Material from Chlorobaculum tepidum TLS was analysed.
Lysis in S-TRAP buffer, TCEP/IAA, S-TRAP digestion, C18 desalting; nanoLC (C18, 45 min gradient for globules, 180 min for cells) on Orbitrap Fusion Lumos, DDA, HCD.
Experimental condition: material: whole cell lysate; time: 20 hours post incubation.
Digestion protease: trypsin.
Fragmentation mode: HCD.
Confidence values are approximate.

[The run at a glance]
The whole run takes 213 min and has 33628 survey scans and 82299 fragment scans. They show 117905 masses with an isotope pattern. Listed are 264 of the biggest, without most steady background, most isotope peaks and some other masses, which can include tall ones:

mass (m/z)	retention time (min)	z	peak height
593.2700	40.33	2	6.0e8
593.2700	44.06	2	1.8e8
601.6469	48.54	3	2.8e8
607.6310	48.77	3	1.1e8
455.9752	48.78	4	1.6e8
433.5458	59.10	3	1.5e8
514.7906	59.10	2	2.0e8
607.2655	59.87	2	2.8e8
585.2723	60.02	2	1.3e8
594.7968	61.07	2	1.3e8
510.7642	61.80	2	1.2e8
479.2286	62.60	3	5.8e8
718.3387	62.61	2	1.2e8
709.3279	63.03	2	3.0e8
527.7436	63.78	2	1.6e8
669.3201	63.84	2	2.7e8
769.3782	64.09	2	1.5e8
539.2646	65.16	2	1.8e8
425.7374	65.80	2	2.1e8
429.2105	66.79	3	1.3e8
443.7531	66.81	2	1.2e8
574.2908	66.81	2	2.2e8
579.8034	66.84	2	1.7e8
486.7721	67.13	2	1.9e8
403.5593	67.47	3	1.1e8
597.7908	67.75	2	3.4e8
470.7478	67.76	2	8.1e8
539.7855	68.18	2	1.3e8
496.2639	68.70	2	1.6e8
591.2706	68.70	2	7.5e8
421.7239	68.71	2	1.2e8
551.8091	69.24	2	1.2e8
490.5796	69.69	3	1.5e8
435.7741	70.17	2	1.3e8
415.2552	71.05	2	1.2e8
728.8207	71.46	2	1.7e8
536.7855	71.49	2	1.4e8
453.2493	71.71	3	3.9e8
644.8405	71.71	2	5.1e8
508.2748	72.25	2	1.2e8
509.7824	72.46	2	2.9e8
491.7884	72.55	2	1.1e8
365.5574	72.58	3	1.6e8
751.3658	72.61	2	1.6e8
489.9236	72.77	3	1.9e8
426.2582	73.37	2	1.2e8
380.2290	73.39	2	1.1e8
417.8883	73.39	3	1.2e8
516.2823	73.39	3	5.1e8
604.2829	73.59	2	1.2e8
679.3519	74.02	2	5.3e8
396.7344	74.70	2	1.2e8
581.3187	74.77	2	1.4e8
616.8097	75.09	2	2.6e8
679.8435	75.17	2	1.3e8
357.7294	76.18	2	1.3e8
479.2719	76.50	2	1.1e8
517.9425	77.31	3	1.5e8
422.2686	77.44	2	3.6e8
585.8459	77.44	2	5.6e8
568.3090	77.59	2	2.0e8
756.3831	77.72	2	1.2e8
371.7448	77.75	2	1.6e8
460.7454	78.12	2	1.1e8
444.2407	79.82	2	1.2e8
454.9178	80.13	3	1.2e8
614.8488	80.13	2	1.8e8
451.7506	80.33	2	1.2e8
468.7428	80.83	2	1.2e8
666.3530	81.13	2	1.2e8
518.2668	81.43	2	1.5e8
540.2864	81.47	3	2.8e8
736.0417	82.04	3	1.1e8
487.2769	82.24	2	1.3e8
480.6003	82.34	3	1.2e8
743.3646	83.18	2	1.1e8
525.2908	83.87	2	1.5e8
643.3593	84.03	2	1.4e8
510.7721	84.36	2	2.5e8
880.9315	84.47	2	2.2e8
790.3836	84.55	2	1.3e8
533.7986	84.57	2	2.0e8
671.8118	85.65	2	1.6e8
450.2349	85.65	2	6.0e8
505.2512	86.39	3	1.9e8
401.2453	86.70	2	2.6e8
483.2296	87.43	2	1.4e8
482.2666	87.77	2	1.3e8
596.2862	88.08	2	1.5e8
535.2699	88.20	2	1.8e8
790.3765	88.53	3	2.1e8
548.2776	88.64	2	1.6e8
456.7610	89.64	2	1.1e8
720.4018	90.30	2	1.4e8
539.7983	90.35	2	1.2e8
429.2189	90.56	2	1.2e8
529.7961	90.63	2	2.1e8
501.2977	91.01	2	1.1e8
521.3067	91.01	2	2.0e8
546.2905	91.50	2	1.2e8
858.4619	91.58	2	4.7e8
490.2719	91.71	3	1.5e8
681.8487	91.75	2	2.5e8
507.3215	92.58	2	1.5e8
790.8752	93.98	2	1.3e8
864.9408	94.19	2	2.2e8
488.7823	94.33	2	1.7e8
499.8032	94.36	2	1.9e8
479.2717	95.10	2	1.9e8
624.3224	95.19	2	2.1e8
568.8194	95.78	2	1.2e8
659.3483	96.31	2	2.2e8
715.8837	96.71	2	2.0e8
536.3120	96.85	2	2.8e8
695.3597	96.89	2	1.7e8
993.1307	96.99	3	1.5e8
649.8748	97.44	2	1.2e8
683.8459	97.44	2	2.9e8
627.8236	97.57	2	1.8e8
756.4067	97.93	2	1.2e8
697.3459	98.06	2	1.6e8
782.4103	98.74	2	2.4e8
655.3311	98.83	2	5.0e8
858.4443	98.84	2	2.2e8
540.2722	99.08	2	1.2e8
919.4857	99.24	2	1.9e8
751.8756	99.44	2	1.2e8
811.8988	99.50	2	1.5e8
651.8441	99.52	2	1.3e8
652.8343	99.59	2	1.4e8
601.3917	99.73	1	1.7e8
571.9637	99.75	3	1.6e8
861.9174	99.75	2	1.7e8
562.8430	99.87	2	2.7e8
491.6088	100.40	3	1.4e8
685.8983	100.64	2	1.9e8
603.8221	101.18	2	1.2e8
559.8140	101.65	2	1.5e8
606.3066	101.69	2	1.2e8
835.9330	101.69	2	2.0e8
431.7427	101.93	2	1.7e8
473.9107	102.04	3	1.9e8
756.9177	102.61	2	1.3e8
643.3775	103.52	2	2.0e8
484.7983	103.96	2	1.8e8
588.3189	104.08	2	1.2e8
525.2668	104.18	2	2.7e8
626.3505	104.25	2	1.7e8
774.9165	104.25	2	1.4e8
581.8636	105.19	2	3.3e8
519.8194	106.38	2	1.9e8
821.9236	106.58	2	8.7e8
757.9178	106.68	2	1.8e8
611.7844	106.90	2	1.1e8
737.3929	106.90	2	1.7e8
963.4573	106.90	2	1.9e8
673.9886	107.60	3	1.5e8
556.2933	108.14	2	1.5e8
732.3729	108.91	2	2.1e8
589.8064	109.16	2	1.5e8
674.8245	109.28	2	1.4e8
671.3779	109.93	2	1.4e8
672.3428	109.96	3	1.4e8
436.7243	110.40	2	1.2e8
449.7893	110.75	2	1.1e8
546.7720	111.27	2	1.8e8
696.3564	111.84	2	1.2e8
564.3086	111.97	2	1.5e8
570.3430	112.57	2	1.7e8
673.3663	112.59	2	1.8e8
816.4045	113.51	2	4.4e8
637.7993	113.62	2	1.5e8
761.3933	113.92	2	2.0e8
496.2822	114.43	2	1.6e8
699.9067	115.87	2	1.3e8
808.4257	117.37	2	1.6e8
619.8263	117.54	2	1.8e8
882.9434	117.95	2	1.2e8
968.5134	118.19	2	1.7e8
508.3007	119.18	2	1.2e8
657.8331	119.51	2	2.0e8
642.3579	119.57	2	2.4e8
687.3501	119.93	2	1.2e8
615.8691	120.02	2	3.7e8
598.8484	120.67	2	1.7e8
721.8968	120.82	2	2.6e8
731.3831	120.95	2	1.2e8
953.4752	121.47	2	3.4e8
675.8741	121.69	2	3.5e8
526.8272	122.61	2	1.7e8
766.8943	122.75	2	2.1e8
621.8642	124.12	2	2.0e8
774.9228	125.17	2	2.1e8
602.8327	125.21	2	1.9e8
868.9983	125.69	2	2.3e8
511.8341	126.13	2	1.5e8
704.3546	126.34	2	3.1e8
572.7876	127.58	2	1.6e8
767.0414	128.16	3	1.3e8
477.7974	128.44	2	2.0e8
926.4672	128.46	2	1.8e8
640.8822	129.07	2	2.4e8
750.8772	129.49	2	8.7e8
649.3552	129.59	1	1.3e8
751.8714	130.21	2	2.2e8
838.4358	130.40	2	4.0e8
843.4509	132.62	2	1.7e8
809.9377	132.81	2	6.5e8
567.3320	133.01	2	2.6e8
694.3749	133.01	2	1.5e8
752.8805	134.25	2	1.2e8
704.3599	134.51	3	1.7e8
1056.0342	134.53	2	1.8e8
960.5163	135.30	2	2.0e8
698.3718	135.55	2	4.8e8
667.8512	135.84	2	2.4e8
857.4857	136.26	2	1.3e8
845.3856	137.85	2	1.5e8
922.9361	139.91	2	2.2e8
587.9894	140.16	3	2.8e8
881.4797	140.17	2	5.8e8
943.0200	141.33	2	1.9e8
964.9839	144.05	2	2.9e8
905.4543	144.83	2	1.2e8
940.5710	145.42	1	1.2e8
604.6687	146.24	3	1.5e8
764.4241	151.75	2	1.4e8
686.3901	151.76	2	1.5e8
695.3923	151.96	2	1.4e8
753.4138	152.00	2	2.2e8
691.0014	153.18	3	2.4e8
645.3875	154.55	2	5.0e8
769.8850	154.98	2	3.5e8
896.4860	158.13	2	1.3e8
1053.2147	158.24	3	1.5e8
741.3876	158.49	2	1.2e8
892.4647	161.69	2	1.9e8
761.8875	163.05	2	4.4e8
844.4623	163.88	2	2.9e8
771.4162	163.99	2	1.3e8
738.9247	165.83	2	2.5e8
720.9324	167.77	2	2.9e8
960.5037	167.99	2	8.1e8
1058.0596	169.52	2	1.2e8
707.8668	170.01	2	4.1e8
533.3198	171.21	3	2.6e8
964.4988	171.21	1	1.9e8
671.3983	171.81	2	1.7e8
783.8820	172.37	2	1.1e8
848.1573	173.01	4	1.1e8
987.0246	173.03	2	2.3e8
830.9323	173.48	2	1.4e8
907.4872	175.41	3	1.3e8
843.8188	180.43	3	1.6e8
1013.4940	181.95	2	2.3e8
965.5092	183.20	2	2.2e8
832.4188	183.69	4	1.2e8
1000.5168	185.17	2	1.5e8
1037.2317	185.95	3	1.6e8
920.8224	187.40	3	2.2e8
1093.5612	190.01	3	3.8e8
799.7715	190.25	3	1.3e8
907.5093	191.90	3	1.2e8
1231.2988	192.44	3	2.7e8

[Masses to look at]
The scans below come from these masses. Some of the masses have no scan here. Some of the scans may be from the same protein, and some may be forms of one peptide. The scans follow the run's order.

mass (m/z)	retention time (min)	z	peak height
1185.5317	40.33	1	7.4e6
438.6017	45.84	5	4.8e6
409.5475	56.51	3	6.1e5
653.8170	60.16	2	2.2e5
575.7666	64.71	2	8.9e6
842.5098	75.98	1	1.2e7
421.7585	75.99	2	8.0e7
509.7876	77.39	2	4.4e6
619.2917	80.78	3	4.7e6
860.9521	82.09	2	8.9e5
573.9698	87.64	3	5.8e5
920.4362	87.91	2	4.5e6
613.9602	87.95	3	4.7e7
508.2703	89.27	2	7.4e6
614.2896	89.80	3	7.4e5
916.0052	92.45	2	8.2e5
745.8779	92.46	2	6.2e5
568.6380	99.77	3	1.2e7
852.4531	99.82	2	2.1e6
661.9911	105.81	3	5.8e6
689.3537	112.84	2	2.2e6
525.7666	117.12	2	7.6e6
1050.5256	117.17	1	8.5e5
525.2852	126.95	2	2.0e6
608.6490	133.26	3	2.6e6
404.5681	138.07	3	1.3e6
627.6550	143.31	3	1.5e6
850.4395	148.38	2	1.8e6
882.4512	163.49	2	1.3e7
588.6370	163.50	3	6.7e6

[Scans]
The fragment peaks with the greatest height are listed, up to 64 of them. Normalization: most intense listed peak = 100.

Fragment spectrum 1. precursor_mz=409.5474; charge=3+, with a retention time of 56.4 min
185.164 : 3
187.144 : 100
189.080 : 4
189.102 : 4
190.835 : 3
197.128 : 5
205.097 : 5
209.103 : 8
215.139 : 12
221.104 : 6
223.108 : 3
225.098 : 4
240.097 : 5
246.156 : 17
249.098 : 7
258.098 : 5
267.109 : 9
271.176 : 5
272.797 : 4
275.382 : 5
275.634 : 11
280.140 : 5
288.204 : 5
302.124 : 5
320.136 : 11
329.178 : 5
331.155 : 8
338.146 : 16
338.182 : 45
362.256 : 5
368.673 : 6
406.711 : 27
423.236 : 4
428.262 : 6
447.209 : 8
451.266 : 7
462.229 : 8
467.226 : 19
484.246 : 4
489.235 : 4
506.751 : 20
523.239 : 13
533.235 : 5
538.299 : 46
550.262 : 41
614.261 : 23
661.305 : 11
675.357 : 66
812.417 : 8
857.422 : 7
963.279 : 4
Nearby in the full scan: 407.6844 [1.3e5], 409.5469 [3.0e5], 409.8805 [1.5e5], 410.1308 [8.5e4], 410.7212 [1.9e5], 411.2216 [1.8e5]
What each peak is: 187.144 = a2, 197.128 = b2-H2O, 215.139 = b2, 225.098 = internal HS, 249.098 = internal EH-H2O, 267.109 = internal EH, 271.176 = y2-NH3, 288.204 = y2, 320.136 = internal AEH-H2O, 329.178 = y5-H2O 2+, 338.146 = internal AEH, 338.182 = y5 2+, 406.711 = y6 2+, 451.266 = y3, 462.229 = y7-H2O 2+, 506.751 = y8 2+, 538.299 = y4, 675.357 = y5, 812.417 = y6
Top hit: TLAEHHSYIR (confidence 0.99)
Protein: Aminoglycoside phosphotransferase domain-containing protein (CT0831, Q8KE59)

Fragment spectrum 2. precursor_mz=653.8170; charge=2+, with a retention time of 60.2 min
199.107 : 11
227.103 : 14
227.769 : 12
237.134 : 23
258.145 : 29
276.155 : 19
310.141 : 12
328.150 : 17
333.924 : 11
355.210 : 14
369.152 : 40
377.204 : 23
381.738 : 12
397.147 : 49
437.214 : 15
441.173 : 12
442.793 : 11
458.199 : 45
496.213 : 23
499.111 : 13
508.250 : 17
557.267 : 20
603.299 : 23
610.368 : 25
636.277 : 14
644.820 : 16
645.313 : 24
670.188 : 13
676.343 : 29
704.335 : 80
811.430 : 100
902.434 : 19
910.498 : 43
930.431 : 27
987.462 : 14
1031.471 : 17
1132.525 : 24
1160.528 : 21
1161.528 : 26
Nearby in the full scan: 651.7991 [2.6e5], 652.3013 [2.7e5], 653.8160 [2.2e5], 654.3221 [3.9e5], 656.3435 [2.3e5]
What each peak is: 258.145 = y2-H2O, 276.155 = y2, 310.141 = internal PET-H2O, 328.150 = internal PET, 377.204 = y3, 441.173 = b4-NH3, 458.199 = b4, 557.267 = b5, 603.299 = y5, 644.820 = precursor-H2O 2+, 645.313 = precursor-NH3 2+, 676.343 = a6, 704.335 = b6, 902.434 = a8, 930.431 = b8, 1031.471 = b9, 1132.525 = y10-H2O, 1160.528 = b10, 1161.528 = b10 iso1
Top hit: REGDVFPETEK (confidence 0.99)
Protein: ABC transporter, periplasmic substrate-binding protein (CT0670, Q8KEL8)

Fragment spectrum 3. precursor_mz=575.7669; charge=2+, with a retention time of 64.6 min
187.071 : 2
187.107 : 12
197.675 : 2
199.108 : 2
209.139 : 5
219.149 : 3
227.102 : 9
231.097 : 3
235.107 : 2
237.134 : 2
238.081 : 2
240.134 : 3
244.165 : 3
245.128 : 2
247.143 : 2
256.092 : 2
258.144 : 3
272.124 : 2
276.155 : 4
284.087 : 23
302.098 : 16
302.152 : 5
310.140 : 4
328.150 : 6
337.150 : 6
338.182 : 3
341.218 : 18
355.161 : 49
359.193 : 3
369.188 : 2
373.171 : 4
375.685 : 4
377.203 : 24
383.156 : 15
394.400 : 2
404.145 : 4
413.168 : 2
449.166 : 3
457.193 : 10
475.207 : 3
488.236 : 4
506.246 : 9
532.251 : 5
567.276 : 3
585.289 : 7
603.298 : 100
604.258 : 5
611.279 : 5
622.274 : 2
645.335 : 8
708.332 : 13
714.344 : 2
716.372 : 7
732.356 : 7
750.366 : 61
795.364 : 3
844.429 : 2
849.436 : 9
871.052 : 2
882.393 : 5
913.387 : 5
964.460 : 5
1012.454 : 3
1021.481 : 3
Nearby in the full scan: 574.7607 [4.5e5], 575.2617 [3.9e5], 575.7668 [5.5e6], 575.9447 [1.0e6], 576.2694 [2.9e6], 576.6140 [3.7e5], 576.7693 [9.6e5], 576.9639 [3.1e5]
Against scan 2, this peptide measures about 156.10 Da lighter. Shared peaks include that scan's y2, y3 and y5. Moved by the same mass: that scan's b4 to 302.098 (b3 here).
What each peak is: 187.071 = b2, 199.108 = internal PE-CO, 219.149 = internal VF-CO, 227.102 = internal PE, 231.097 = internal ET, 245.128 = internal FP, 247.143 = internal VF, 258.144 = y2-H2O, 272.124 = internal GDV, 276.155 = y2, 284.087 = b3-H2O, 302.098 = b3, 302.152 = y5 2+, 310.140 = internal PET-H2O, 328.150 = internal PET, 359.193 = y3-H2O, 375.685 = y6 2+, 377.203 = y3, 383.156 = b4-H2O, 457.193 = internal PETE, 488.236 = y4-H2O, 506.246 = y4, 585.289 = y5-H2O, 603.298 = y5, 732.356 = y6-H2O, 750.366 = y6, 849.436 = y7, 964.460 = y8, 1021.481 = y9
Top hit: EGDVFPETEK (confidence 0.99)
Protein: ABC transporter, periplasmic substrate-binding protein (CT0670, Q8KEL8)

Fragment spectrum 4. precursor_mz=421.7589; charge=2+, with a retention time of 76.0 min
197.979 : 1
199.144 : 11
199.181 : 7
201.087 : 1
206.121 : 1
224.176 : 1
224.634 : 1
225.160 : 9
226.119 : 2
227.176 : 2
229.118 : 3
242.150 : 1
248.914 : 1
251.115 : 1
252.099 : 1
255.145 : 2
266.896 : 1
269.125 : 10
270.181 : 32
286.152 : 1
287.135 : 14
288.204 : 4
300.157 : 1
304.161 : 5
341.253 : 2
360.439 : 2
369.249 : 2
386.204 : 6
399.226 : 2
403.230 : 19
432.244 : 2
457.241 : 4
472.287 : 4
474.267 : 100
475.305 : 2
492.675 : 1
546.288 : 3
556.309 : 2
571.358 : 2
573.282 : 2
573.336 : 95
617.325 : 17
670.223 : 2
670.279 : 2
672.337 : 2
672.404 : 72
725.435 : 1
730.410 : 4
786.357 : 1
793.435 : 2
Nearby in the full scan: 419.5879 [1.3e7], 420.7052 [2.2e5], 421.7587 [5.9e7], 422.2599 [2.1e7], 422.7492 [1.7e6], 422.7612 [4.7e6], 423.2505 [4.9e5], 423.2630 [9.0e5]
What each peak is: 199.144 = internal VV, 229.118 = internal VE, 270.181 = b3, 286.152 = y2-H2O, 287.135 = y2-NH3, 300.157 = internal AVE, 304.161 = y2, 341.253 = a4, 369.249 = b4, 386.204 = y3-NH3, 399.226 = internal VAVE, 403.230 = y3, 457.241 = y4-NH3, 474.267 = y4, 556.309 = y5-NH3, 573.336 = y5, 672.404 = y6
Top hit: GIVVAVER (confidence 0.99)
Protein: Small ribosomal subunit protein uS17 (rpsQ, Q8KAI1)

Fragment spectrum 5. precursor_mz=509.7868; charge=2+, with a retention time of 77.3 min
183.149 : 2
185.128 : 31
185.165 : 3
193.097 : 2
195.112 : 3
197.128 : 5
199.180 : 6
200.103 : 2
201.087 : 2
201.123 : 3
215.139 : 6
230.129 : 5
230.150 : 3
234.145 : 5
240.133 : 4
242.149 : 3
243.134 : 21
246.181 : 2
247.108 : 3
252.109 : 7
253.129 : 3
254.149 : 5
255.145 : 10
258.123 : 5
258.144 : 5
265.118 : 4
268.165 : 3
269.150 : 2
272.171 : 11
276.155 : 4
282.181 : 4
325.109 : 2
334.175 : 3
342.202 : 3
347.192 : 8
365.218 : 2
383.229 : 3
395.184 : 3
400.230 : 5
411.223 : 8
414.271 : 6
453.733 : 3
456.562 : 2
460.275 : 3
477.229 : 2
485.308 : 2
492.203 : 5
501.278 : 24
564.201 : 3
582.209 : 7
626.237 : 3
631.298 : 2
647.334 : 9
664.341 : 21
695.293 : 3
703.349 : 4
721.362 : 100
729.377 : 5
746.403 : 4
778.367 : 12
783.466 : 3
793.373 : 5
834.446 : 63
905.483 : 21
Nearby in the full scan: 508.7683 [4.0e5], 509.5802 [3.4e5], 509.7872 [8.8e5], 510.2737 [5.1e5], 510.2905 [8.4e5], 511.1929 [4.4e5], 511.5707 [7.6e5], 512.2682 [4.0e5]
What each peak is: 185.128 = b2, 242.149 = internal ALG, 247.108 = internal YT-H2O, 255.145 = y2-NH3, 265.118 = internal YT, 272.171 = y2, 334.175 = internal LGY, 400.230 = y3, 501.278 = y4, 664.341 = y5, 703.349 = y6-H2O, 721.362 = y6, 834.446 = y7, 905.483 = y8
Top hit: LALGYTQPR (confidence 0.99)
Protein: Aminoglycoside phosphotransferase domain-containing protein (CT0831, Q8KE59)

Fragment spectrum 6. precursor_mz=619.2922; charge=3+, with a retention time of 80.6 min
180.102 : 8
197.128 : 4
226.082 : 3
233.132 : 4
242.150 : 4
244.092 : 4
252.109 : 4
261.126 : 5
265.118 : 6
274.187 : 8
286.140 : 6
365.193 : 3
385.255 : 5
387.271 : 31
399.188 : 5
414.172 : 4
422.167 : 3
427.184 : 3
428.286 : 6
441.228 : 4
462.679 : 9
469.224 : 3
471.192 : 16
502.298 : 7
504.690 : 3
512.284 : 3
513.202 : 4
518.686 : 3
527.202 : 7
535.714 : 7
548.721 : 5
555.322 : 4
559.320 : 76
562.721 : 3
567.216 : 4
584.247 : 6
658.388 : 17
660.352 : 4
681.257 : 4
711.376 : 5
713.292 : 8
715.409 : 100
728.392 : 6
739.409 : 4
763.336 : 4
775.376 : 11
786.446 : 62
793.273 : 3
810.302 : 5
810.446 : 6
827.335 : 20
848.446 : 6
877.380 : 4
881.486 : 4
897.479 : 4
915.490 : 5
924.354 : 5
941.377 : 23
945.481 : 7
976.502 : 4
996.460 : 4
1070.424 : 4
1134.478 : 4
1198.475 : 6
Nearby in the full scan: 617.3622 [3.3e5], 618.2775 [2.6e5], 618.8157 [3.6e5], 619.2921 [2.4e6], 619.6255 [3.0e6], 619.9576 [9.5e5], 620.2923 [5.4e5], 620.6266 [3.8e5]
What each peak is: 197.128 = b2-CH4SO, 226.082 = internal EN-H2O, 233.132 = a2, 244.092 = internal EN, 261.126 = b2, 274.187 = y2, 286.140 = internal GDL, 387.271 = y3, 414.172 = b7 2+, 441.228 = a4, 462.679 = b8-NH3 2+, 469.224 = b4, 471.192 = b8 2+, 502.298 = y4, 527.202 = b9-NH3 2+, 535.714 = b9 2+, 559.320 = y5, 562.721 = b10-NH3 2+, 584.247 = b5, 658.388 = y6, 713.292 = b6, 715.409 = y7, 763.336 = b7-CH4SO, 786.446 = y8, 810.302 = b7-NH3, 827.335 = b7, 877.380 = b8-CH4SO, 897.479 = y9-H2O, 915.490 = y9, 924.354 = b8-NH3, 941.377 = b8, 1070.424 = b9, 1134.478 = b11-CH4SO, 1198.475 = b11
Top hit: LM[+15.9949]AHDENNEAGVGDLVR (confidence 0.99)
Protein: Small ribosomal subunit protein uS17 (rpsQ, Q8KAI1)

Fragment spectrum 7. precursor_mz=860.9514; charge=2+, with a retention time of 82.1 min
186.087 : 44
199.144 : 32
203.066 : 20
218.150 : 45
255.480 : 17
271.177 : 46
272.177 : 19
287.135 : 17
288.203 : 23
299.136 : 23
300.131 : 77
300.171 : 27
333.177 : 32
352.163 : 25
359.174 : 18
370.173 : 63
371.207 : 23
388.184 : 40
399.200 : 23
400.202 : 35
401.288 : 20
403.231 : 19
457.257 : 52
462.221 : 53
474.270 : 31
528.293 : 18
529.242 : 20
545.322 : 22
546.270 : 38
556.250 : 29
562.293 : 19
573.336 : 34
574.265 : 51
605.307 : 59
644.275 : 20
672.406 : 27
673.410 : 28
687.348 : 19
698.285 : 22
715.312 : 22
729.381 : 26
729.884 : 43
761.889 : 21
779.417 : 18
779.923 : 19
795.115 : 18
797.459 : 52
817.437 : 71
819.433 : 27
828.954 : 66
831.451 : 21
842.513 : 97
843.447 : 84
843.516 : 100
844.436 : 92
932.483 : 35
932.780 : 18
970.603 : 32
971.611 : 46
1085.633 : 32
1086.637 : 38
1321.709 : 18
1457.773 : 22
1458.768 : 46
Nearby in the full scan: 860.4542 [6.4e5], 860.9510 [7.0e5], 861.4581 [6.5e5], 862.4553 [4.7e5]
What each peak is: 199.144 = b2, 287.135 = y2-NH3, 403.231 = y3, 474.270 = y4, 573.336 = y5, 672.406 = y6, 673.410 = y6 iso1, 842.513 = y8, 843.516 = y8 iso1, 970.603 = y9, 971.611 = y9 iso1, 1085.633 = y10, 1086.637 = y10 iso1
Top hit: VVSDSM[+15.9949]DKGIVVAVER isolated at M+1 (confidence 0.90)
Protein: Small ribosomal subunit protein uS17 (rpsQ, Q8KAI1)

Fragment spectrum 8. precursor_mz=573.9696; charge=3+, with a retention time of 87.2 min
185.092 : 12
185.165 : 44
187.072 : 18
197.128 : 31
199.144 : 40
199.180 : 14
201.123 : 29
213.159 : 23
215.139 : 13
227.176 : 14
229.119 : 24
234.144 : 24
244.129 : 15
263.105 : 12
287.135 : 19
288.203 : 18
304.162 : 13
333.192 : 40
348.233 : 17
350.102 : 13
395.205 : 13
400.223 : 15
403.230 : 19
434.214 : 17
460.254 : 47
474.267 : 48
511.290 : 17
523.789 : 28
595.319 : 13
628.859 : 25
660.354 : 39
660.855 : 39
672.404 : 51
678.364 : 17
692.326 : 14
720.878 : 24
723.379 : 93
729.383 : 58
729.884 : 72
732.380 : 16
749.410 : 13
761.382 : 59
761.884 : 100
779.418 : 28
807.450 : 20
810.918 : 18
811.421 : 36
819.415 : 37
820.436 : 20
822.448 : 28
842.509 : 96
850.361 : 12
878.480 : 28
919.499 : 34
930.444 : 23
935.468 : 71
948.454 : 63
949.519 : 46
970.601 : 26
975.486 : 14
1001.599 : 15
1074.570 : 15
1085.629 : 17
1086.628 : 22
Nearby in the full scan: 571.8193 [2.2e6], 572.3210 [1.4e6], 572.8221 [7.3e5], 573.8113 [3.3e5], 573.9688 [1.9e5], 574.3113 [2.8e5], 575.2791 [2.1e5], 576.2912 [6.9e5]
Against scan 4, the neutral mass is about 877.38 Da heavier. Recurring here: that scan's y2, y3, y4 and y6.
What each peak is: 199.144 = b2, 287.135 = y2-NH3, 304.162 = y2, 350.102 = internal DSM[+15.9949], 403.230 = y3, 474.267 = y4, 660.354 = y12 2+, 660.855 = y12 2+ iso1, 672.404 = y6, 729.383 = y14-CH4SO 2+, 729.884 = y14-CH4SO 2+ iso1, 761.382 = y14 2+, 761.884 = y14 2+ iso1, 810.918 = y15 2+, 842.509 = y8, 970.601 = y9, 1085.629 = y10, 1086.628 = y10 iso1
Top hit: VVSDSM[+15.9949]DKGIVVAVER (confidence 0.99)
Protein: Small ribosomal subunit protein uS17 (rpsQ, Q8KAI1)

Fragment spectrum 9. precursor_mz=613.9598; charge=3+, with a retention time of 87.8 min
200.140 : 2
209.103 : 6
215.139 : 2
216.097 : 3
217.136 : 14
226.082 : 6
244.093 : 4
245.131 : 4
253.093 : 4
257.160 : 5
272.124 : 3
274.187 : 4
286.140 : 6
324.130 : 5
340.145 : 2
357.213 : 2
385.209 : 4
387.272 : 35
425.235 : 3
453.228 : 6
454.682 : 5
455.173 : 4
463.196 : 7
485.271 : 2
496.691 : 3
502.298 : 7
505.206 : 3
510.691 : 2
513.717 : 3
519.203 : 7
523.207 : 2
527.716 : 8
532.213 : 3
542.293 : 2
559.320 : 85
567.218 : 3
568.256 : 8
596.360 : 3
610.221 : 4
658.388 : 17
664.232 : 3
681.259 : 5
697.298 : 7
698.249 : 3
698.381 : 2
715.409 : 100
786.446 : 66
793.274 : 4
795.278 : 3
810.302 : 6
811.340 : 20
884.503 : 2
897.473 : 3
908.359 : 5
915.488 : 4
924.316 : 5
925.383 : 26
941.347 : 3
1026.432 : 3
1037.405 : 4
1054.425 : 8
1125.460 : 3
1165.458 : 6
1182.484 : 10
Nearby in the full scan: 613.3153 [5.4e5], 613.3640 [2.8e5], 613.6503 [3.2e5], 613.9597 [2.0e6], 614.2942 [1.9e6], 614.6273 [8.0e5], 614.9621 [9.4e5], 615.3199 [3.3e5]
Against scan 6, the neutral mass is about 16.00 Da lighter. Shared peaks include that scan's y2, y3, y4, y5, y6, y7, y8 and y9. Moved by the same mass: that scan's b2 to 245.131, b4 to 453.228, b5 to 568.256, b6 to 697.298, b7 to 811.340.
What each peak is: 209.103 = internal AH, 216.097 = internal EN-CO, 217.136 = a2, 226.082 = internal EN-H2O, 244.093 = internal EN, 245.131 = b2, 253.093 = internal HD, 257.160 = y2-NH3, 272.124 = internal VGD, 274.187 = y2, 286.140 = internal GDL, 324.130 = internal AHD, 340.145 = b6-H2O 2+, 385.209 = internal VGDL, 387.272 = y3, 425.235 = a4, 453.228 = b4, 454.682 = b8-NH3 2+, 455.173 = internal MAHD, 463.196 = b8 2+, 485.271 = y4-NH3, 502.298 = y4, 519.203 = b9-NH3 2+, 527.716 = b9 2+, 542.293 = y5-NH3, 559.320 = y5, 568.256 = b5, 658.388 = y6, 697.298 = b6, 698.381 = y7-NH3, 715.409 = y7, 786.446 = y8, 811.340 = b7, 897.473 = y9-H2O, 908.359 = b8-NH3, 915.488 = y9, 925.383 = b8, 1026.432 = a9, 1037.405 = b9-NH3, 1054.425 = b9, 1125.460 = b10, 1165.458 = b11-NH3, 1182.484 = b11
Top hit: LMAHDENNEAGVGDLVR (confidence 0.99)
Protein: Small ribosomal subunit protein uS17 (rpsQ, Q8KAI1)

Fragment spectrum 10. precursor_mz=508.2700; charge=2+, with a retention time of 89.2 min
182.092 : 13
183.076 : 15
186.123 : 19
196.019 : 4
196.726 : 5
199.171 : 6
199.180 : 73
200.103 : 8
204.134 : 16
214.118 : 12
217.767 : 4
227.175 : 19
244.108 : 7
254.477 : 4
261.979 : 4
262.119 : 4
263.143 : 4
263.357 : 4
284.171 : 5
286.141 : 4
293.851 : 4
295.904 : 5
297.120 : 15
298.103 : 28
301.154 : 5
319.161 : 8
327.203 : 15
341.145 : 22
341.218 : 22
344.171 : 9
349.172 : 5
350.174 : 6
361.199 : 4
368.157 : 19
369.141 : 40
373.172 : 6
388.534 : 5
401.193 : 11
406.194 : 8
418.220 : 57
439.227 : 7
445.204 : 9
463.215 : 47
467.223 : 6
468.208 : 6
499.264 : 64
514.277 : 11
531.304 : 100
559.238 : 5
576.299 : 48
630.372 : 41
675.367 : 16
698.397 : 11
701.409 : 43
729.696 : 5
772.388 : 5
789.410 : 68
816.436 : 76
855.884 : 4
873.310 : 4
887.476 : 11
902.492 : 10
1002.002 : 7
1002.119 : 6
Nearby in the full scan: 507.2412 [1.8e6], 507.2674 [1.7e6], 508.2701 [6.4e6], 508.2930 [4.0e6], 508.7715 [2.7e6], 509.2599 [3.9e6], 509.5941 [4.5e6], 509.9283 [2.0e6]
What each peak is: 182.092 = b2-H2O, 183.076 = b2-NH3, 200.103 = b2, 244.108 = internal GW, 286.141 = internal DAV, 297.120 = b3-H2O, 298.103 = b3-NH3, 341.218 = internal AVIG, 344.171 = y2-NH3, 361.199 = y2, 368.157 = b4-H2O, 369.141 = b4-NH3, 401.193 = y3-NH3, 418.220 = y3, 467.223 = b5-H2O, 468.208 = b5-NH3, 499.264 = precursor-H2O 2+, 514.277 = y4-NH3, 531.304 = y4, 630.372 = y5, 701.409 = y6, 816.436 = y7, 887.476 = y8
Top hit: QADAVIGWR (confidence 0.99)
Protein: ABC transporter, periplasmic substrate-binding protein (CT0670, Q8KEL8)

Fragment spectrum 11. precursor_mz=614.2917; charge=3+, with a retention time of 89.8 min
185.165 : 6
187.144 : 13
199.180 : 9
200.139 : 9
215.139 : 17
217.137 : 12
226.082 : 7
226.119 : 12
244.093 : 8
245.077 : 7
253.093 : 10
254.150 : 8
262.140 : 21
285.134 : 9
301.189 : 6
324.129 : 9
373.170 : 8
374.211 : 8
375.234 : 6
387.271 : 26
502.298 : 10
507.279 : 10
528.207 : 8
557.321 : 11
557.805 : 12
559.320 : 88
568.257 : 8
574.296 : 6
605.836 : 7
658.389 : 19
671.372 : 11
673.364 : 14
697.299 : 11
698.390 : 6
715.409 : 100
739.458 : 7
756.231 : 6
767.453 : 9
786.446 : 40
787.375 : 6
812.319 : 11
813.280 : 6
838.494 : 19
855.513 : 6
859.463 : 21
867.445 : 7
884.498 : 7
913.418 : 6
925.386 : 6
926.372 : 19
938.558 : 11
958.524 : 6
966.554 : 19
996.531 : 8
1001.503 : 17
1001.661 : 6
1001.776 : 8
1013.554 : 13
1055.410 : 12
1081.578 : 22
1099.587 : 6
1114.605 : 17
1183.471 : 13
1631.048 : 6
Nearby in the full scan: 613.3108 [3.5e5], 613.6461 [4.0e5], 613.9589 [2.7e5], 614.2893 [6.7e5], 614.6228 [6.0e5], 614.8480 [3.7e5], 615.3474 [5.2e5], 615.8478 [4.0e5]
Compared with scan 9, this peptide measures about 1.00 Da heavier. Recurring here: scan 9's b5, b6, y3, y4, y5, y6, y7 and y8. Moved by the same mass, divided by the ion's charge: scan 9's b7 to 812.319, b8 to 926.372, b9 to 1055.410, b9 2+ to 528.207, b11 to 1183.471.
What each peak is: 217.137 = a2, 226.082 = internal NE-H2O, 244.093 = internal NE, 245.077 = internal DE, 253.093 = internal HD, 324.129 = internal AHD, 387.271 = y3, 502.298 = y4, 528.207 = b9 2+, 559.320 = y5, 568.257 = b5, 658.389 = y6, 697.299 = b6, 698.390 = y7-NH3, 715.409 = y7, 786.446 = y8, 812.319 = b7, 926.372 = b8, 1055.410 = b9, 1183.471 = b11
Top hit: LMAHDEN[+0.9840]NEAGVGDLVR (confidence 0.80); alternatively LMAHDENN[+0.9840]EAGVGDLVR (confidence 0.05)
Protein: Small ribosomal subunit protein uS17 (rpsQ, Q8KAI1)

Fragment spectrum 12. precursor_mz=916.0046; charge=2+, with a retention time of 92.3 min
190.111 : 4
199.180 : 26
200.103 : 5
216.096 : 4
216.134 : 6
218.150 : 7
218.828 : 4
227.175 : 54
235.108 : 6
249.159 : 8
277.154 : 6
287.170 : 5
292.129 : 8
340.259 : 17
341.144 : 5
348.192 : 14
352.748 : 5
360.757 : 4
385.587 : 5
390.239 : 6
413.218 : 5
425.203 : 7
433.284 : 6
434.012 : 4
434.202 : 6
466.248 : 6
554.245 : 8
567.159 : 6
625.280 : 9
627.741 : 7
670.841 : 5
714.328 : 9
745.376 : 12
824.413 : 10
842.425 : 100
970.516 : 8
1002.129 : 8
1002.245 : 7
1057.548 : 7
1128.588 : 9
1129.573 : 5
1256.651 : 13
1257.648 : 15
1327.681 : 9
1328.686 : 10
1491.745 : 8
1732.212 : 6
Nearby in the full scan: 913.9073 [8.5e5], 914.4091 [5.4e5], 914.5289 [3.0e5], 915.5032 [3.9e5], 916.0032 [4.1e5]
What each peak is: 199.180 = a2, 200.103 = internal AGA, 216.134 = internal SK, 218.150 = y2, 227.175 = b2, 235.108 = internal YA, 249.159 = internal IY-CO, 277.154 = internal IY, 287.170 = internal ASK, 292.129 = internal YAG, 340.259 = b3, 348.192 = internal IYA, 390.239 = internal LIY, 425.203 = internal PPTE, 554.245 = internal PPTEE, 625.280 = internal PPTEEA, 745.376 = y7, 824.413 = y8-H2O, 842.425 = y8, 970.516 = y9, 1057.548 = y10, 1128.588 = y11, 1256.651 = y13, 1257.648 = y13 iso1, 1327.681 = y14, 1328.686 = y14 iso1
Top hit: LLIYAGAASKPPTEEAAK isolated at M+1 (confidence 0.99)
Protein: ABC transporter, periplasmic substrate-binding protein (CT0670, Q8KEL8)

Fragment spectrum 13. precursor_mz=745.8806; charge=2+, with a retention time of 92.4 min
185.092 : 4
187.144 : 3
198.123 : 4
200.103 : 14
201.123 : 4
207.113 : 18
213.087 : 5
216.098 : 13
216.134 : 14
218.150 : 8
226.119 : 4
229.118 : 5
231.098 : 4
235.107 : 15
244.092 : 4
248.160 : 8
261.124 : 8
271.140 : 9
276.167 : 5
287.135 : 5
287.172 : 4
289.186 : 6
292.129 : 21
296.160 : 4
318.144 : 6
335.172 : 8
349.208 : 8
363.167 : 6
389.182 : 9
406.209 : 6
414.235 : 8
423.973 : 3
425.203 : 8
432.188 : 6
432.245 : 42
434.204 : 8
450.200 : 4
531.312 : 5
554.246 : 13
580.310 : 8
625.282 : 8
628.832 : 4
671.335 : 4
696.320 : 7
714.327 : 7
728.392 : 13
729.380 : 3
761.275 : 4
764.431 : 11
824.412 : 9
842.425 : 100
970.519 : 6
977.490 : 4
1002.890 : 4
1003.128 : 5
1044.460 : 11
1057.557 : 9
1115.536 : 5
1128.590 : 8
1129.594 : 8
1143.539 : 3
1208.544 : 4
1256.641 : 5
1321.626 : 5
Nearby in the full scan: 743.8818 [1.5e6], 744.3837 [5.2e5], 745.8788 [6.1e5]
What each peak is: 200.103 = internal AGA, 201.123 = y2-NH3, 207.113 = a2, 218.150 = y2, 235.107 = b2, 271.140 = internal AGAA, 287.135 = internal GAAS, 287.172 = internal ASK, 289.186 = y3, 292.129 = b3, 296.160 = internal PPT, 335.172 = a4, 363.167 = b4, 406.209 = a5, 425.203 = internal PPTE, 434.204 = b5, 554.246 = internal PPTEE, 625.282 = internal PPTEEA, 628.832 = y13 2+, 824.412 = y8-H2O, 842.425 = y8, 970.519 = y9, 1057.557 = y10, 1128.590 = y11, 1129.594 = y11 iso1, 1256.641 = y13
Top hit: YAGAASKPPTEEAAK (confidence 0.99)
Protein: ABC transporter, periplasmic substrate-binding protein (CT0670, Q8KEL8)

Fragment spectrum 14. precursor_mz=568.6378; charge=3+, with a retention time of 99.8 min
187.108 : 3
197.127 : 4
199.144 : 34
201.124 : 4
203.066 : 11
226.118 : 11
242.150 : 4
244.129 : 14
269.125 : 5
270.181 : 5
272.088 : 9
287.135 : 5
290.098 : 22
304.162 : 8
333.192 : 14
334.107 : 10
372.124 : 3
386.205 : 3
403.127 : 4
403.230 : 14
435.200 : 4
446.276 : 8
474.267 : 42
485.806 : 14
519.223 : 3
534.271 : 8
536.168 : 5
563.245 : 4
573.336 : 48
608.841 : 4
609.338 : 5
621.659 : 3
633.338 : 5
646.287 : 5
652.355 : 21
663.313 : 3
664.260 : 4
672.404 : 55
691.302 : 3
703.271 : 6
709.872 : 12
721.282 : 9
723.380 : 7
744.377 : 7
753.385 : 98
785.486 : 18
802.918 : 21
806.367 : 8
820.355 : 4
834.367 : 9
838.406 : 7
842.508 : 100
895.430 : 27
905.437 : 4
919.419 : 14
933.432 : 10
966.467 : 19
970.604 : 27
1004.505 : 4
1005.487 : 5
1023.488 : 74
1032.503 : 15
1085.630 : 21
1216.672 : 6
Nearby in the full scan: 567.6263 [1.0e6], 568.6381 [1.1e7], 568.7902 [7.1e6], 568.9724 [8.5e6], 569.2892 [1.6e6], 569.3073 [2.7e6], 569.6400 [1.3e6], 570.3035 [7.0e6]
Against scan 8, the neutral mass is about 16.00 Da lighter. Recurring here: that scan's b2, y2, y3, y4, y6, y8, y9 and y10. Shifted by that mass, divided by the ion's charge: that scan's y12 2+ to 652.355, y14 2+ to 753.385, y15 2+ to 802.918.
What each peak is: 187.108 = internal VS, 199.144 = b2, 203.066 = internal SD, 244.129 = internal DK, 270.181 = internal GIV, 272.088 = internal SDS-H2O, 287.135 = y2-NH3, 290.098 = internal SDS, 304.162 = y2, 334.107 = internal DSM, 386.205 = y3-NH3, 403.230 = y3, 474.267 = y4, 485.806 = y9 2+, 573.336 = y5, 608.841 = y11 2+, 652.355 = y12 2+, 672.404 = y6, 709.872 = y13 2+, 744.377 = y14-H2O 2+, 753.385 = y14 2+, 785.486 = y7, 802.918 = y15 2+, 842.508 = y8, 919.419 = b9, 970.604 = y9, 1004.505 = a10, 1032.503 = b10, 1085.630 = y10, 1216.672 = y11
Top hit: VVSDSMDKGIVVAVER (confidence 0.99)
Protein: Small ribosomal subunit protein uS17 (rpsQ, Q8KAI1)
Further peaks fit a co-eluting peptide: IGAGDNYLWK [z=2] - 242.150 = b3, 333.192 = y2, 446.276 = y3, 609.338 = y4, 691.302 = b7, 723.380 = y5, 838.406 = y6, 895.430 = y7, 966.467 = y8, 1023.488 = y9

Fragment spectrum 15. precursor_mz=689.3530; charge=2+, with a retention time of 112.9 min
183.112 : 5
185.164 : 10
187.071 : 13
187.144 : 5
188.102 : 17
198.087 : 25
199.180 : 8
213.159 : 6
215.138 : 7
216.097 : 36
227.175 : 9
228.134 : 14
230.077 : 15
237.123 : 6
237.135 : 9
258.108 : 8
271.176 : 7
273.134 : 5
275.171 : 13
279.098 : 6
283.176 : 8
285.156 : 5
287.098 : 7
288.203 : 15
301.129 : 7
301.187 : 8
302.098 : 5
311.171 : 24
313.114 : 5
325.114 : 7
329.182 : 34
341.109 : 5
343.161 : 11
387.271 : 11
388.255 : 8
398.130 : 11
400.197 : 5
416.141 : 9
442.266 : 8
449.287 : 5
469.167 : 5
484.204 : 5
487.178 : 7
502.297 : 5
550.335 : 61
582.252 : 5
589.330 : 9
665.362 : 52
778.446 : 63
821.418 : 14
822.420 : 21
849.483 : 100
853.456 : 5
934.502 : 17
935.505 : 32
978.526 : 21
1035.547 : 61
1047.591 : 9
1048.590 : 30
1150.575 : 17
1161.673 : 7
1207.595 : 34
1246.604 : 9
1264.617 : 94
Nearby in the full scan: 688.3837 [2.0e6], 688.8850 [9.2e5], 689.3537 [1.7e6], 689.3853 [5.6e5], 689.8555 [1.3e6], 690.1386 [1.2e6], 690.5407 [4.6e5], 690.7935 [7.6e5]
What each peak is: 185.164 = internal VI-CO, 187.071 = internal GE, 213.159 = internal VI, 228.134 = b3, 230.077 = internal GGD, 258.108 = internal GEA, 271.176 = y2-NH3, 279.098 = internal DY, 287.098 = internal GGDG, 288.203 = y2, 302.098 = internal DGE, 343.161 = b4, 387.271 = y3, 550.335 = y4, 582.252 = b7-H2O, 665.362 = y5, 778.446 = y6, 849.483 = y7, 978.526 = y8, 1035.547 = y9, 1150.575 = y10, 1207.595 = y11, 1246.604 = y12-H2O, 1264.617 = y12
Top hit: IGGDGEAIDYVIR (confidence 0.99)
Protein: Aminoglycoside phosphotransferase domain-containing protein (CT0831, Q8KE59)
Further peaks fit a co-eluting peptide: NTIIIMTSNIGAK [z=2] - 216.097 = b2, 275.171 = y3, 329.182 = b3, 388.255 = y4, 442.266 = b4, 502.297 = y5, 589.330 = y6, 821.418 = y8, 934.502 = y9, 1047.591 = y10

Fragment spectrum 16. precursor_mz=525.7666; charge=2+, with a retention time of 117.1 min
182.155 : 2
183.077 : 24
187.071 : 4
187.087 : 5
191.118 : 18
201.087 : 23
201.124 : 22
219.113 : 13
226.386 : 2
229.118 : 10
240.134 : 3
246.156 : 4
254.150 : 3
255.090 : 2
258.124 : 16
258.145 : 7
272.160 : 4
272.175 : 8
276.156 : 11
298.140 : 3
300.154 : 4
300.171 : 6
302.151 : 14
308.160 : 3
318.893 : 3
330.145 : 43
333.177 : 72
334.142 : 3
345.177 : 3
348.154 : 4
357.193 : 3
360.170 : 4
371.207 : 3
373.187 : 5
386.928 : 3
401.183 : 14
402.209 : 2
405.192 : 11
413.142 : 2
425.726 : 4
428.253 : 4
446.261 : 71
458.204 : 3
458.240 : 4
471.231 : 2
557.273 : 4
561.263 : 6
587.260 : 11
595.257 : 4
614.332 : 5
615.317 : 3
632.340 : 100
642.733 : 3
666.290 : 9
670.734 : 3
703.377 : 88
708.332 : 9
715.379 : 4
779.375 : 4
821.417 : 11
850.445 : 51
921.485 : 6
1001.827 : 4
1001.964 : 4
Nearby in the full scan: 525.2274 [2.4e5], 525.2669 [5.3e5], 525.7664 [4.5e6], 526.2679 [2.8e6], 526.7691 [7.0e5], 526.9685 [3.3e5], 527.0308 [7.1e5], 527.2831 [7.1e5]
What each peak is: 183.077 = b2-H2O, 187.071 = internal GE, 191.118 = internal AF-CO, 201.087 = b2, 219.113 = internal AF, 258.124 = internal AW, 258.145 = y2-H2O, 272.175 = internal WL-CO, 276.156 = y2, 300.154 = internal LGE, 300.171 = internal WL, 308.160 = y5-NH3 2+, 330.145 = b3-H2O, 333.177 = y3, 348.154 = b3, 357.193 = internal WLG, 371.207 = internal AWL, 401.183 = b4-H2O, 405.192 = internal FAW, 425.726 = y7 2+, 428.253 = y4-H2O, 446.261 = y4, 587.260 = b5-H2O, 614.332 = y5-H2O, 615.317 = y5-NH3, 632.340 = y5, 703.377 = y6, 850.445 = y7, 921.485 = y8
Top hit: EAFAWLGEK (confidence 0.99)
Protein: ABC transporter, periplasmic substrate-binding protein (CT0670, Q8KEL8)

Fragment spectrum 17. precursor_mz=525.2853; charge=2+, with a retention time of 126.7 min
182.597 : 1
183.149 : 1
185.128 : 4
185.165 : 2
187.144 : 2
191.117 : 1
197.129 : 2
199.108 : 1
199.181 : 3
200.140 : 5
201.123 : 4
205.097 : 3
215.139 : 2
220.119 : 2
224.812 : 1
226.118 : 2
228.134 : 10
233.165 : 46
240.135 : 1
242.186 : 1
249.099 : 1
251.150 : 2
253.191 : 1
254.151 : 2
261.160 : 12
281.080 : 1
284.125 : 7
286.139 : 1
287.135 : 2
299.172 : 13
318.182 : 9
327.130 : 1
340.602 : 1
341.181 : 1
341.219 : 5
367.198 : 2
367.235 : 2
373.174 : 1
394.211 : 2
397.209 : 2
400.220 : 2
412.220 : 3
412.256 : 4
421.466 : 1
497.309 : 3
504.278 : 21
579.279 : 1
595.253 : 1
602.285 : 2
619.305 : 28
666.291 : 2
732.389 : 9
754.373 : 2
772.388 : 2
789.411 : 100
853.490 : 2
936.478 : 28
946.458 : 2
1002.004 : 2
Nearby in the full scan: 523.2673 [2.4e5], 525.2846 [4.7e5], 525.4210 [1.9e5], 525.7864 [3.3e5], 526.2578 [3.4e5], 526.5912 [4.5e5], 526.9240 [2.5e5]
What each peak is: 201.123 = internal SL, 205.097 = internal FG, 233.165 = a2, 261.160 = b2, 286.139 = internal GID, 287.135 = y2-NH3, 318.182 = b3, 373.174 = internal GIDS, 400.220 = y3-NH3, 504.278 = y4, 602.285 = y5-NH3, 619.305 = y5, 732.389 = y6, 772.388 = y7-NH3, 789.411 = y7, 936.478 = y8
Top hit: LFGIDSLER (confidence 0.99)
Protein: Aminoglycoside phosphotransferase domain-containing protein (CT0831, Q8KE59)

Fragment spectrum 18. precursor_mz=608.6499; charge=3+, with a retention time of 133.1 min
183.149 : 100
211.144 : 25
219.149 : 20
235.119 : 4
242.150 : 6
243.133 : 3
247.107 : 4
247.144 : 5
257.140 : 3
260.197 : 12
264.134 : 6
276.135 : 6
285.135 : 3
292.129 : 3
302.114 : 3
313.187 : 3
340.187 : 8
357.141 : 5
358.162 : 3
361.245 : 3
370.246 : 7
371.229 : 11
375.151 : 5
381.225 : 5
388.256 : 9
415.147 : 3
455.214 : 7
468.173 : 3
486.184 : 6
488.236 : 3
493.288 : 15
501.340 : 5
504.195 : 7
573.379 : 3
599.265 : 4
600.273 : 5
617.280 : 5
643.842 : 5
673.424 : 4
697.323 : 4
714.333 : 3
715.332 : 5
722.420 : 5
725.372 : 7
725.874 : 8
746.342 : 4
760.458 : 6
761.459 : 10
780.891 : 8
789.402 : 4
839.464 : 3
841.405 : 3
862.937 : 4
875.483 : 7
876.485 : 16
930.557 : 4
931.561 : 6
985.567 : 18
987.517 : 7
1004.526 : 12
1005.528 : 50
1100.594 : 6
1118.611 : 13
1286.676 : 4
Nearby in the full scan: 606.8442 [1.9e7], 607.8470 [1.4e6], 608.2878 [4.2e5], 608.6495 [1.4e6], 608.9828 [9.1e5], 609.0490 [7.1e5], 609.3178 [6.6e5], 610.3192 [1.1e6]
What each peak is: 219.149 = a2, 247.144 = b2, 260.197 = y2, 361.245 = y3, 493.288 = y8 2+, 643.842 = y10 2+, 725.372 = y11 2+, 725.874 = y11 2+ iso1, 780.891 = y12-NH3 2+, 789.402 = y12 2+, 862.937 = y13 2+, 985.567 = y8, 1100.594 = y9, 1286.676 = y10
Top hit: VFQYWDPERIETIK (confidence 0.99)
Protein: ABC transporter, periplasmic substrate-binding protein (CT0670, Q8KEL8)

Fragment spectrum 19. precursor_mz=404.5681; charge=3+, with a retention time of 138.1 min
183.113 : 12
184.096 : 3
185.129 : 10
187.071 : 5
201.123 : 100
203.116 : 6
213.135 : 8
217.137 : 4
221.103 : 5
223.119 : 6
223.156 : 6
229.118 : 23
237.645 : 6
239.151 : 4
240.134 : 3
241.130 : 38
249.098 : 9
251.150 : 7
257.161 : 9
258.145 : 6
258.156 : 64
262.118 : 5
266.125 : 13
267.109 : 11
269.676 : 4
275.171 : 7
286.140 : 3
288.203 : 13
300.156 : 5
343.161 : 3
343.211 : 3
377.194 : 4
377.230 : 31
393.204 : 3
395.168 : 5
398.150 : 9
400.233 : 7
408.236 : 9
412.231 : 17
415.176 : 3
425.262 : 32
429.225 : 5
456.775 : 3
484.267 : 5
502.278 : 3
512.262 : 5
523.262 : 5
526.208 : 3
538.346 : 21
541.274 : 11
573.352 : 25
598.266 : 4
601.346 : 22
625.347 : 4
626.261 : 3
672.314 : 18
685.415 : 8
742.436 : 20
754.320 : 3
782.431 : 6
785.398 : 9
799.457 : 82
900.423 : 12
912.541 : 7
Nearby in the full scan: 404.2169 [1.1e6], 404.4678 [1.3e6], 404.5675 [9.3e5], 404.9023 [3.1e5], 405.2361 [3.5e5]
What each peak is: 185.129 = b2, 213.135 = y3 2+, 262.118 = internal GGF, 269.676 = y4 2+, 286.140 = internal DLG, 288.203 = y2, 300.156 = b3, 343.161 = internal DLGG, 343.211 = y5 2+, 400.233 = y7 2+, 408.236 = y3-NH3, 425.262 = y3, 456.775 = y8 2+, 538.346 = y4, 685.415 = y5, 742.436 = y6, 782.431 = y7-NH3, 799.457 = y7, 912.541 = y8
Top hit: LADLGGFIHIR (confidence 0.99)
Protein: Aminoglycoside phosphotransferase domain-containing protein (CT0831, Q8KE59)

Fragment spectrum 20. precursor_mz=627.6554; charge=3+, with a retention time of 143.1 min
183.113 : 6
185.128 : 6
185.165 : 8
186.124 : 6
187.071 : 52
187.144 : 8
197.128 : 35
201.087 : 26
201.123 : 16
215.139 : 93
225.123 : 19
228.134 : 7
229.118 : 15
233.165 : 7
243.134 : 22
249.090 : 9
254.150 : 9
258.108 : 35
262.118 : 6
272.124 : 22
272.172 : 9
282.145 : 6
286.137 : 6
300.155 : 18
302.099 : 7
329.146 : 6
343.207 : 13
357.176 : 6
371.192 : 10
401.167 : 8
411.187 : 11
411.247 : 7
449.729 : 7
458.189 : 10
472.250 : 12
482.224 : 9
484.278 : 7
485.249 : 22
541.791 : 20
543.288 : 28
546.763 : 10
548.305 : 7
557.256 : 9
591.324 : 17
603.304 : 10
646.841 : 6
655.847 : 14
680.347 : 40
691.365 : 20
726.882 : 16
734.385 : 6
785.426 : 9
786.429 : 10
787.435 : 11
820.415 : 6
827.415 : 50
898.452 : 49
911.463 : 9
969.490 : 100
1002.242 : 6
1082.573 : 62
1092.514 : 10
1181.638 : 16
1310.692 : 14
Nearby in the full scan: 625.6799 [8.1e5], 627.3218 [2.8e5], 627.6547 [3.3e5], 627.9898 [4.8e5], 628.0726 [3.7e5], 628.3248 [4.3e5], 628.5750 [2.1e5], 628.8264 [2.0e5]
What each peak is: 185.128 = internal IA, 187.071 = internal GE, 201.087 = internal EA, 201.123 = internal EV-CO, 215.139 = a2, 225.123 = b2-H2O, 229.118 = internal EV, 243.134 = b2, 258.108 = internal GEA, 272.124 = internal EAA, 272.172 = y2, 282.145 = b3-H2O, 300.155 = b3, 329.146 = internal GEAA, 343.207 = y3, 371.192 = internal IGEA, 401.167 = internal EAAE, 411.187 = b4-H2O, 449.729 = y8 2+, 472.250 = y4, 482.224 = b5-H2O, 485.249 = y9 2+, 541.791 = y10 2+, 543.288 = y5, 591.324 = y11 2+, 646.841 = y12-H2O 2+, 655.847 = y12 2+, 680.347 = y6, 691.365 = y13 2+, 726.882 = y14 2+, 827.415 = y7, 898.452 = y8, 969.490 = y9, 1082.573 = y10, 1181.638 = y11, 1310.692 = y12
Top hit: EIGEAAEVIAAFHAEAPR (confidence 0.99)
Protein: Aminoglycoside phosphotransferase domain-containing protein (CT0831, Q8KE59)

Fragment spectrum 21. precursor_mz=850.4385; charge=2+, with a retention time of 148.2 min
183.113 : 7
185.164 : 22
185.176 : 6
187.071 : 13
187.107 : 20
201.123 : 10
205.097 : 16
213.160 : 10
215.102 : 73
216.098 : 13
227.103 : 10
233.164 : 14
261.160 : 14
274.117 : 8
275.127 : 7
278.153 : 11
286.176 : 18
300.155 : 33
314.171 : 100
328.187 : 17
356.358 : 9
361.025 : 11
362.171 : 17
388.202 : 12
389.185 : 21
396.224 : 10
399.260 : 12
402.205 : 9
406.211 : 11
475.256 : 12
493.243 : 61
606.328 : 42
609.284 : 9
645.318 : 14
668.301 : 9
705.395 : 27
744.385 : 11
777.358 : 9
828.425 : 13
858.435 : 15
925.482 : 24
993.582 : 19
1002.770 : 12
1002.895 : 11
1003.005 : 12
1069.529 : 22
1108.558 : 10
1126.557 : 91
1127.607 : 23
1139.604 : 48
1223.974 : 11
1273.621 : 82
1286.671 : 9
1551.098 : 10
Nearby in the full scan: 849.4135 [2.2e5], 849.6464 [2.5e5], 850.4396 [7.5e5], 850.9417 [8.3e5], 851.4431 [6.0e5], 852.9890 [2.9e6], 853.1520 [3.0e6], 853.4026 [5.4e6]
What each peak is: 183.113 = internal LS-H2O, 185.164 = internal VI-CO, 187.107 = a2, 201.123 = internal LS, 205.097 = internal FG, 213.160 = internal VI, 215.102 = b2, 216.098 = internal SQ, 233.164 = internal IF-CO, 261.160 = internal IF, 278.153 = y2, 286.176 = a3, 314.171 = b3, 328.187 = internal DVI, 388.202 = y3-H2O, 389.185 = y3-NH3, 406.211 = y3, 475.256 = internal DVIF, 493.243 = y4, 606.328 = y5, 705.395 = y6, 925.482 = y8, 1069.529 = y10, 1126.557 = y11, 1273.621 = y12
Top hit: VDVIFGGSGYVLSQMK (confidence 0.99)
Protein: ABC transporter, periplasmic substrate-binding protein (CT0670, Q8KEL8)

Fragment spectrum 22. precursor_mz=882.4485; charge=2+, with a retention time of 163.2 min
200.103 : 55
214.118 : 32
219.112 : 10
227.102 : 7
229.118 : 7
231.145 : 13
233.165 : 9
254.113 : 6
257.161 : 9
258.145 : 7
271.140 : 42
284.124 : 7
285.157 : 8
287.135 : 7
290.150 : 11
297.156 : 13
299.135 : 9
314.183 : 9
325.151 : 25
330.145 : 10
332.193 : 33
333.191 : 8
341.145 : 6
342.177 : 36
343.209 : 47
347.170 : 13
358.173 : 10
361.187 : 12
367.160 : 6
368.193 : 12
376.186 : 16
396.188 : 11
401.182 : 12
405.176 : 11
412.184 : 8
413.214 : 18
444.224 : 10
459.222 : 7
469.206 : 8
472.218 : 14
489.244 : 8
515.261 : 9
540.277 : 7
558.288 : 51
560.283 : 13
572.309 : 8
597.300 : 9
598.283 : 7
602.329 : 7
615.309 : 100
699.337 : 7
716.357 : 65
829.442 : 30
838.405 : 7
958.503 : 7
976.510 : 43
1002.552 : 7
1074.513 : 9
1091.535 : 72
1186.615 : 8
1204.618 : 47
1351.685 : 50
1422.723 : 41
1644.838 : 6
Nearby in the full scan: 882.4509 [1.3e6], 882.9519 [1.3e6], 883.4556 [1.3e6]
What each peak is: 200.103 = internal AQ, 214.118 = b3, 219.112 = internal AF, 227.102 = internal PE, 229.118 = internal ID, 257.161 = y2-H2O, 258.145 = y2-NH3, 271.140 = internal AAQ, 284.124 = internal GPE, 314.183 = y3-H2O, 325.151 = b4-NH3, 332.193 = y3, 341.145 = internal GPEG, 342.177 = b4, 347.170 = internal QAF, 376.186 = internal FID, 396.188 = b5-NH3, 412.184 = internal PEGQ, 413.214 = b5, 540.277 = y5-H2O, 558.288 = y5, 560.283 = b6, 597.300 = y6-H2O, 598.283 = y6-NH3, 615.309 = y6, 699.337 = y7-NH3, 716.357 = y7, 829.442 = y8, 958.503 = y9-H2O, 976.510 = y9, 1074.513 = y10-NH3, 1091.535 = y10, 1186.615 = y11-H2O, 1204.618 = y11, 1351.685 = y12, 1422.723 = y13
Top hit: AAAQAFIDFLTGPEGQK (confidence 0.99)
Protein: ABC transporter, periplasmic substrate-binding protein (CT0670, Q8KEL8)

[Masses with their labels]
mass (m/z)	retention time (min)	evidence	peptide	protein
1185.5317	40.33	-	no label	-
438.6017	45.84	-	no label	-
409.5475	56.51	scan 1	TLAEHHSYIR	Aminoglycoside phosphotransferase domain-containing protein (Q8KE59)
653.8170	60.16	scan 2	REGDVFPETEK	ABC transporter, periplasmic substrate-binding protein (Q8KEL8)
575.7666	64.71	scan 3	EGDVFPETEK	ABC transporter, periplasmic substrate-binding protein (Q8KEL8)
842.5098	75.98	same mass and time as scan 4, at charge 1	GIVVAVER	rpsQ
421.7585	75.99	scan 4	GIVVAVER	rpsQ
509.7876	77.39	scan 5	LALGYTQPR	Aminoglycoside phosphotransferase domain-containing protein (Q8KE59)
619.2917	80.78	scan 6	LM[+15.9949]AHDENNEAGVGDLVR	rpsQ
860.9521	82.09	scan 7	VVSDSM[+15.9949]DKGIVVAVER isolated at M+1	rpsQ
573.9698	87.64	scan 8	VVSDSM[+15.9949]DKGIVVAVER	rpsQ
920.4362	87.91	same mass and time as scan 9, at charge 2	LMAHDENNEAGVGDLVR	rpsQ
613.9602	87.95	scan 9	LMAHDENNEAGVGDLVR	rpsQ
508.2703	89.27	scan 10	QADAVIGWR	ABC transporter, periplasmic substrate-binding protein (Q8KEL8)
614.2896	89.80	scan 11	LMAHDEN[+0.9840]NEAGVGDLVR (site uncertain)	rpsQ
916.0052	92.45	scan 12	LLIYAGAASKPPTEEAAK isolated at M+1	ABC transporter, periplasmic substrate-binding protein (Q8KEL8)
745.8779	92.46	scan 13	YAGAASKPPTEEAAK	ABC transporter, periplasmic substrate-binding protein (Q8KEL8)
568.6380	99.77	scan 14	VVSDSMDKGIVVAVER	rpsQ
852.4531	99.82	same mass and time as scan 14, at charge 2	VVSDSMDKGIVVAVER	rpsQ
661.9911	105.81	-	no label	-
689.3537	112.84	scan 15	IGGDGEAIDYVIR	Aminoglycoside phosphotransferase domain-containing protein (Q8KE59)
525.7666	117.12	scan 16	EAFAWLGEK	ABC transporter, periplasmic substrate-binding protein (Q8KEL8)
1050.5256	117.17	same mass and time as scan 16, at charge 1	EAFAWLGEK	ABC transporter, periplasmic substrate-binding protein (Q8KEL8)
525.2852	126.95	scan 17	LFGIDSLER	Aminoglycoside phosphotransferase domain-containing protein (Q8KE59)
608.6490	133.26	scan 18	VFQYWDPERIETIK	ABC transporter, periplasmic substrate-binding protein (Q8KEL8)
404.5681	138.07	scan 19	LADLGGFIHIR	Aminoglycoside phosphotransferase domain-containing protein (Q8KE59)
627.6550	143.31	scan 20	EIGEAAEVIAAFHAEAPR	Aminoglycoside phosphotransferase domain-containing protein (Q8KE59)
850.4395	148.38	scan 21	VDVIFGGSGYVLSQMK	ABC transporter, periplasmic substrate-binding protein (Q8KEL8)
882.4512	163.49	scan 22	AAAQAFIDFLTGPEGQK	ABC transporter, periplasmic substrate-binding protein (Q8KEL8)
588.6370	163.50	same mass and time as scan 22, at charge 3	AAAQAFIDFLTGPEGQK	ABC transporter, periplasmic substrate-binding protein (Q8KEL8)

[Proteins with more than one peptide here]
- Scans 1, 5, 15, 17, 19 and 20: 6 peptides of Aminoglycoside phosphotransferase domain-containing protein (CT0831, Q8KE59). These scans cover residues 93-105, 128-145, 316-334, 356-366 and 374-382 of its 515 residues.
- Scans 2, 3, 10, 12, 13, 16, 18, 21 and 22: 9 peptides of ABC transporter, periplasmic substrate-binding protein (CT0670, Q8KEL8). These scans cover residues 29-46, 56-71, 92-102, 186-208, 232-248 and 261-269 of its 285 residues.
- Scans 4, 6, 7, 8, 9, 11 and 14: 3 peptides of Small ribosomal subunit protein uS17 (rpsQ, Q8KAI1). These scans cover residues 18-33 and 50-66 of its 89 residues.